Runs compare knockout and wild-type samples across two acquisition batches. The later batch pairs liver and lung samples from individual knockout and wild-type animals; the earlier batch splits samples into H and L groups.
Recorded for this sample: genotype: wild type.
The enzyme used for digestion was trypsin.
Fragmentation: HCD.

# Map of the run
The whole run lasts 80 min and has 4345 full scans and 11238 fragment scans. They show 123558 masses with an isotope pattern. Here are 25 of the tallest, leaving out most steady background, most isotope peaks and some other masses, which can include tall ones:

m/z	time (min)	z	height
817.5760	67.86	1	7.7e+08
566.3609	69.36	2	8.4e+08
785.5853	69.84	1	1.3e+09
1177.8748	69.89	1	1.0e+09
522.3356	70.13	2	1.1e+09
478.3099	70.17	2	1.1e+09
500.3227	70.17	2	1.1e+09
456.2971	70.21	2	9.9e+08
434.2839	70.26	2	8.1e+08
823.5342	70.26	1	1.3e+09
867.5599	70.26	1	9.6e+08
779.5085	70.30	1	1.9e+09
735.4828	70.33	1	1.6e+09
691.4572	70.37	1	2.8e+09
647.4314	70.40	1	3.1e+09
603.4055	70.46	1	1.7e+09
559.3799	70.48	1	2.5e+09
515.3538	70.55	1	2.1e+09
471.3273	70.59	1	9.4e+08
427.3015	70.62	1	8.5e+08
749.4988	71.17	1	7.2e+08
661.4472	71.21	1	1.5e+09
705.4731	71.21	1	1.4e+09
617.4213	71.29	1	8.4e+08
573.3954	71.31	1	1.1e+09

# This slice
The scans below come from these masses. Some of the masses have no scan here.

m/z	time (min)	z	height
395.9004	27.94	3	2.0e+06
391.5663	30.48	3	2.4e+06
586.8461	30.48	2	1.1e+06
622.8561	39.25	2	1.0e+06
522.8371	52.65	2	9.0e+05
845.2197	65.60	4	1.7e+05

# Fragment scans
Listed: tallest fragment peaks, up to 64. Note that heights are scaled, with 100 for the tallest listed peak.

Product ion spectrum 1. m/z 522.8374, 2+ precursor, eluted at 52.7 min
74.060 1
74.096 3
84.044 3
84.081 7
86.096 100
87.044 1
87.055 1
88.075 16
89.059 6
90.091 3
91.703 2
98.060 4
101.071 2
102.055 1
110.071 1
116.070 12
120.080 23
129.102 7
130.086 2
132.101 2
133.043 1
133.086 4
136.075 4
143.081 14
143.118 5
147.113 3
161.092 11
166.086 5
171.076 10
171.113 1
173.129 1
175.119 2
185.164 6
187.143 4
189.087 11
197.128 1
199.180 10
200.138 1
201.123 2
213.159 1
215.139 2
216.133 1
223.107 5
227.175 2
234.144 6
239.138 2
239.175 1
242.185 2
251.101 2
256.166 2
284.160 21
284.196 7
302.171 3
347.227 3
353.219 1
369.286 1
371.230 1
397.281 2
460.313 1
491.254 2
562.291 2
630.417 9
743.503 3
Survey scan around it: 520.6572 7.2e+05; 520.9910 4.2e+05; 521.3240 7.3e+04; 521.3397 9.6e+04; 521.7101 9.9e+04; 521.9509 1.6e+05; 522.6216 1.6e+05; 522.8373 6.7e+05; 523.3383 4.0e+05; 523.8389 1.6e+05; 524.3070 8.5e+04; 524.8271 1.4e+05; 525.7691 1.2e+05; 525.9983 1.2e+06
Best match: STLIGLLLSK, probability 0.99
Interpreted peaks:
immonium T 74.060
immonium K-NH3 84.081
immonium L/I 86.096
y1-H2O 129.102
y1-NH3 130.086
IG-CO internal 143.118
y1 147.113
a2 161.092
b2-H2O 171.076
IG internal 171.113
LS-CO internal 173.129
TL-CO internal 187.143
b2 189.087
TL-H2O internal 197.128
LI-CO internal 199.180
LS internal 201.123
TL internal 215.139
y2-H2O 216.133
LI internal 227.175
y2 234.144
b3-H2O 284.160
LIG internal 284.196
b3 302.171
y3 347.227
LIGL internal 397.281
y4 460.313
y6 630.417
y7 743.503

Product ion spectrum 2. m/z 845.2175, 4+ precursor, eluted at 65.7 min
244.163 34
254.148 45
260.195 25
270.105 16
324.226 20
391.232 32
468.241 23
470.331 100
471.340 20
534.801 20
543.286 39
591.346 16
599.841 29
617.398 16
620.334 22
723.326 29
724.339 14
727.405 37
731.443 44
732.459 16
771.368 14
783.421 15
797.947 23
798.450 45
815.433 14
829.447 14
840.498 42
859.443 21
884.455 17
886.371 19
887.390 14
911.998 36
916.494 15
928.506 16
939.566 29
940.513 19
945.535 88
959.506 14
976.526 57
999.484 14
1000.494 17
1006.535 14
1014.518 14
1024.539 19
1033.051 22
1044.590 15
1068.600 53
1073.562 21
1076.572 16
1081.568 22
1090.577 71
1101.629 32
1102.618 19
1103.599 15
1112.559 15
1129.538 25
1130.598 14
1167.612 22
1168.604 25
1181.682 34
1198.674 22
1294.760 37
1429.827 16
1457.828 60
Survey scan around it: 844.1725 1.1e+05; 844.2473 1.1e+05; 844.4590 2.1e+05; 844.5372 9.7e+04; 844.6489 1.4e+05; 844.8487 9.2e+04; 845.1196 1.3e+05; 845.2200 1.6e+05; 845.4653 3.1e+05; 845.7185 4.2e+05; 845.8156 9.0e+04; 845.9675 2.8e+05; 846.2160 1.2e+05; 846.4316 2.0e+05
Best match: LSRADIALVELLYHVEELDPGVVDNFPLLK, probability 0.99
Interpreted peaks:
PGV internal 254.148
y2 260.195
DPG internal 270.105
PLL internal 324.226
PGVVD internal 468.241
y4 470.331
b10(2+) 534.801
b5 543.286
b11(2+) 591.346
y11(2+) 599.841
y5 617.398
b7 727.405
y6 731.443
b14(2+) 797.947
y7-NH3 829.447
b8 840.498
b16(2+) 911.998
y8-NH3 928.506
b9 939.566
y8 945.535
b17(2+) 976.526
b18-NH3(2+) 1024.539
y9 1044.590
b10 1068.600
b19-H2O(2+) 1081.568
b19(2+) 1090.577
y10 1101.629
b20-NH3(2+) 1130.598
b21(2+) 1167.612
b11 1181.682
y11 1198.674
b12 1294.760
a13 1429.827
b13 1457.828

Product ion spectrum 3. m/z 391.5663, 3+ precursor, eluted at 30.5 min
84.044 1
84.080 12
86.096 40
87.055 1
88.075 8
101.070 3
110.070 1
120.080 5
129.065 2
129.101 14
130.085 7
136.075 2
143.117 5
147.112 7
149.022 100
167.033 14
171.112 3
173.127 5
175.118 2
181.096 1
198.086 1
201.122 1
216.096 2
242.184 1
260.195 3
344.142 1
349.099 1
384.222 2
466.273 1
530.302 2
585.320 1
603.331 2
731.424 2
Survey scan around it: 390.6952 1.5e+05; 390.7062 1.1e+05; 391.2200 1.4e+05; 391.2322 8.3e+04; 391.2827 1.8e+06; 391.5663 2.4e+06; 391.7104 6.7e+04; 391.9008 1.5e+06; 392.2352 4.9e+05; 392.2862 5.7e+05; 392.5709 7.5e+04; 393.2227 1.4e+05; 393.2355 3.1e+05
Best match: LGASLKDEVLK, probability 0.98
Interpreted peaks:
immonium E-H2O 84.044
immonium K-NH3 84.080
immonium L/I 86.096
y1-H2O 129.101
y1-NH3 130.085
a2 143.117
y1 147.112
b2 171.112
GAS-H2O internal 198.086
GAS internal 216.096
y2-H2O 242.184
y2 260.195
DEV internal 344.142
y8(2+) 466.273
y10(2+) 530.302
y5-H2O 585.320
y5 603.331
y6 731.424

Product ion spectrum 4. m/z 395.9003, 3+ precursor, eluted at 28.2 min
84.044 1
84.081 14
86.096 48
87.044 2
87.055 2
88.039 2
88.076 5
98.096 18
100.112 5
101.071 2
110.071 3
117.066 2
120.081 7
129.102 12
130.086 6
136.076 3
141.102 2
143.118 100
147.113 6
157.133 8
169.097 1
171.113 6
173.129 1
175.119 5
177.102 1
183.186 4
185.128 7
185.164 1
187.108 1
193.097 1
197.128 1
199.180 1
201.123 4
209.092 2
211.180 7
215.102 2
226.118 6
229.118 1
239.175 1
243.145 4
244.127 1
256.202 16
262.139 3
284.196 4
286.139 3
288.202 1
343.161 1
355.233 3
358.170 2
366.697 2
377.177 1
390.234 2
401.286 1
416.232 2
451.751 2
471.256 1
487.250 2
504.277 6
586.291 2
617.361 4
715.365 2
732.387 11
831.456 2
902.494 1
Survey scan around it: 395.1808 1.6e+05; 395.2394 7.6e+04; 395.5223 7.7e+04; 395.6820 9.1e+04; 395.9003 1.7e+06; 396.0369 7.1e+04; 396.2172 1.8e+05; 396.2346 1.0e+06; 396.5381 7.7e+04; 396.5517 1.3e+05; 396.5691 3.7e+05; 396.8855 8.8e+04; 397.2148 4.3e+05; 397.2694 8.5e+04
Best match: (+57.02)-IIAVDINKDK, probability 0.90
Interpreted peaks:
immonium K-NH3 84.081
immonium L/I 86.096
immonium N 87.055
immonium D 88.039
y1-H2O 129.102
y1-NH3 130.086
a1 143.118
y1 147.113
IA-CO internal 157.133
b1 171.113
IA internal 185.128
y3-NH3(2+) 187.108
DI-CO internal 201.123
VD internal 215.102
DI internal 229.118
NK internal 243.145
y2-H2O 244.127
a2 256.202
y2 262.139
b2 284.196
AVD internal 286.139
DIN internal 343.161
b3 355.233
NKD internal 358.170
y6(2+) 366.697
y3 390.234
y7(2+) 416.232
y8(2+) 451.751
DINK internal 471.256
y4-NH3 487.250
y4 504.277
y5 617.361
y6-NH3 715.365
y6 732.387
y7 831.456
y8 902.494

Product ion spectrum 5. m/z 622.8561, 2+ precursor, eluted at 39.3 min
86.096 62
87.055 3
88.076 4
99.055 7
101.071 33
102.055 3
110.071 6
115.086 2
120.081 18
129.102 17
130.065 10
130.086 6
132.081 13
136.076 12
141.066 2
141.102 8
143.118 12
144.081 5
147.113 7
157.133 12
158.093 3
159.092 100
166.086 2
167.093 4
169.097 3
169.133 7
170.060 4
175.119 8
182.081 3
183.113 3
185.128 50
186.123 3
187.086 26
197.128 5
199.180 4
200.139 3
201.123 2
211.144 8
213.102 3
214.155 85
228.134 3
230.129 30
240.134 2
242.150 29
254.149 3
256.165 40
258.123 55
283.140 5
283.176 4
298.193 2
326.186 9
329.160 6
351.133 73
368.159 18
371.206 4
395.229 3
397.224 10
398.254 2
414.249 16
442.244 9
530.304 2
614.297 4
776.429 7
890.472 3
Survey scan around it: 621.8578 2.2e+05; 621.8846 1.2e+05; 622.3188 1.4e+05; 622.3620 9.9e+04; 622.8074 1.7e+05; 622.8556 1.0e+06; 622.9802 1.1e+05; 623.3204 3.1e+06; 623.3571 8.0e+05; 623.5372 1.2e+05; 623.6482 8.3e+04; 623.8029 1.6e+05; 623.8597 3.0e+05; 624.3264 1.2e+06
Best match: (+57.02)-ALINPANVTFK, probability 0.40
Interpreted peaks:
immonium L/I 86.096
immonium N 87.055
a1 101.071
immonium F 120.081
y1-H2O 129.102
y1-NH3 130.086
y1 147.113
a2 214.155
b2 242.150
NPA internal 283.140
y3 395.229
y7 776.429
y8 890.472

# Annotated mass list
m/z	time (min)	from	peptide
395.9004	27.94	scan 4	(+57.02)-IIAVDINKDK
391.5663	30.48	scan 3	LGASLKDEVLK
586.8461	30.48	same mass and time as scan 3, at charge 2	LGASLKDEVLK
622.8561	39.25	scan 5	(+57.02)-ALINPANVTFK (only a guess)
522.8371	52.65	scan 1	STLIGLLLSK
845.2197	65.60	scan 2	LSRADIALVELLYHVEELDPGVVDNFPLLK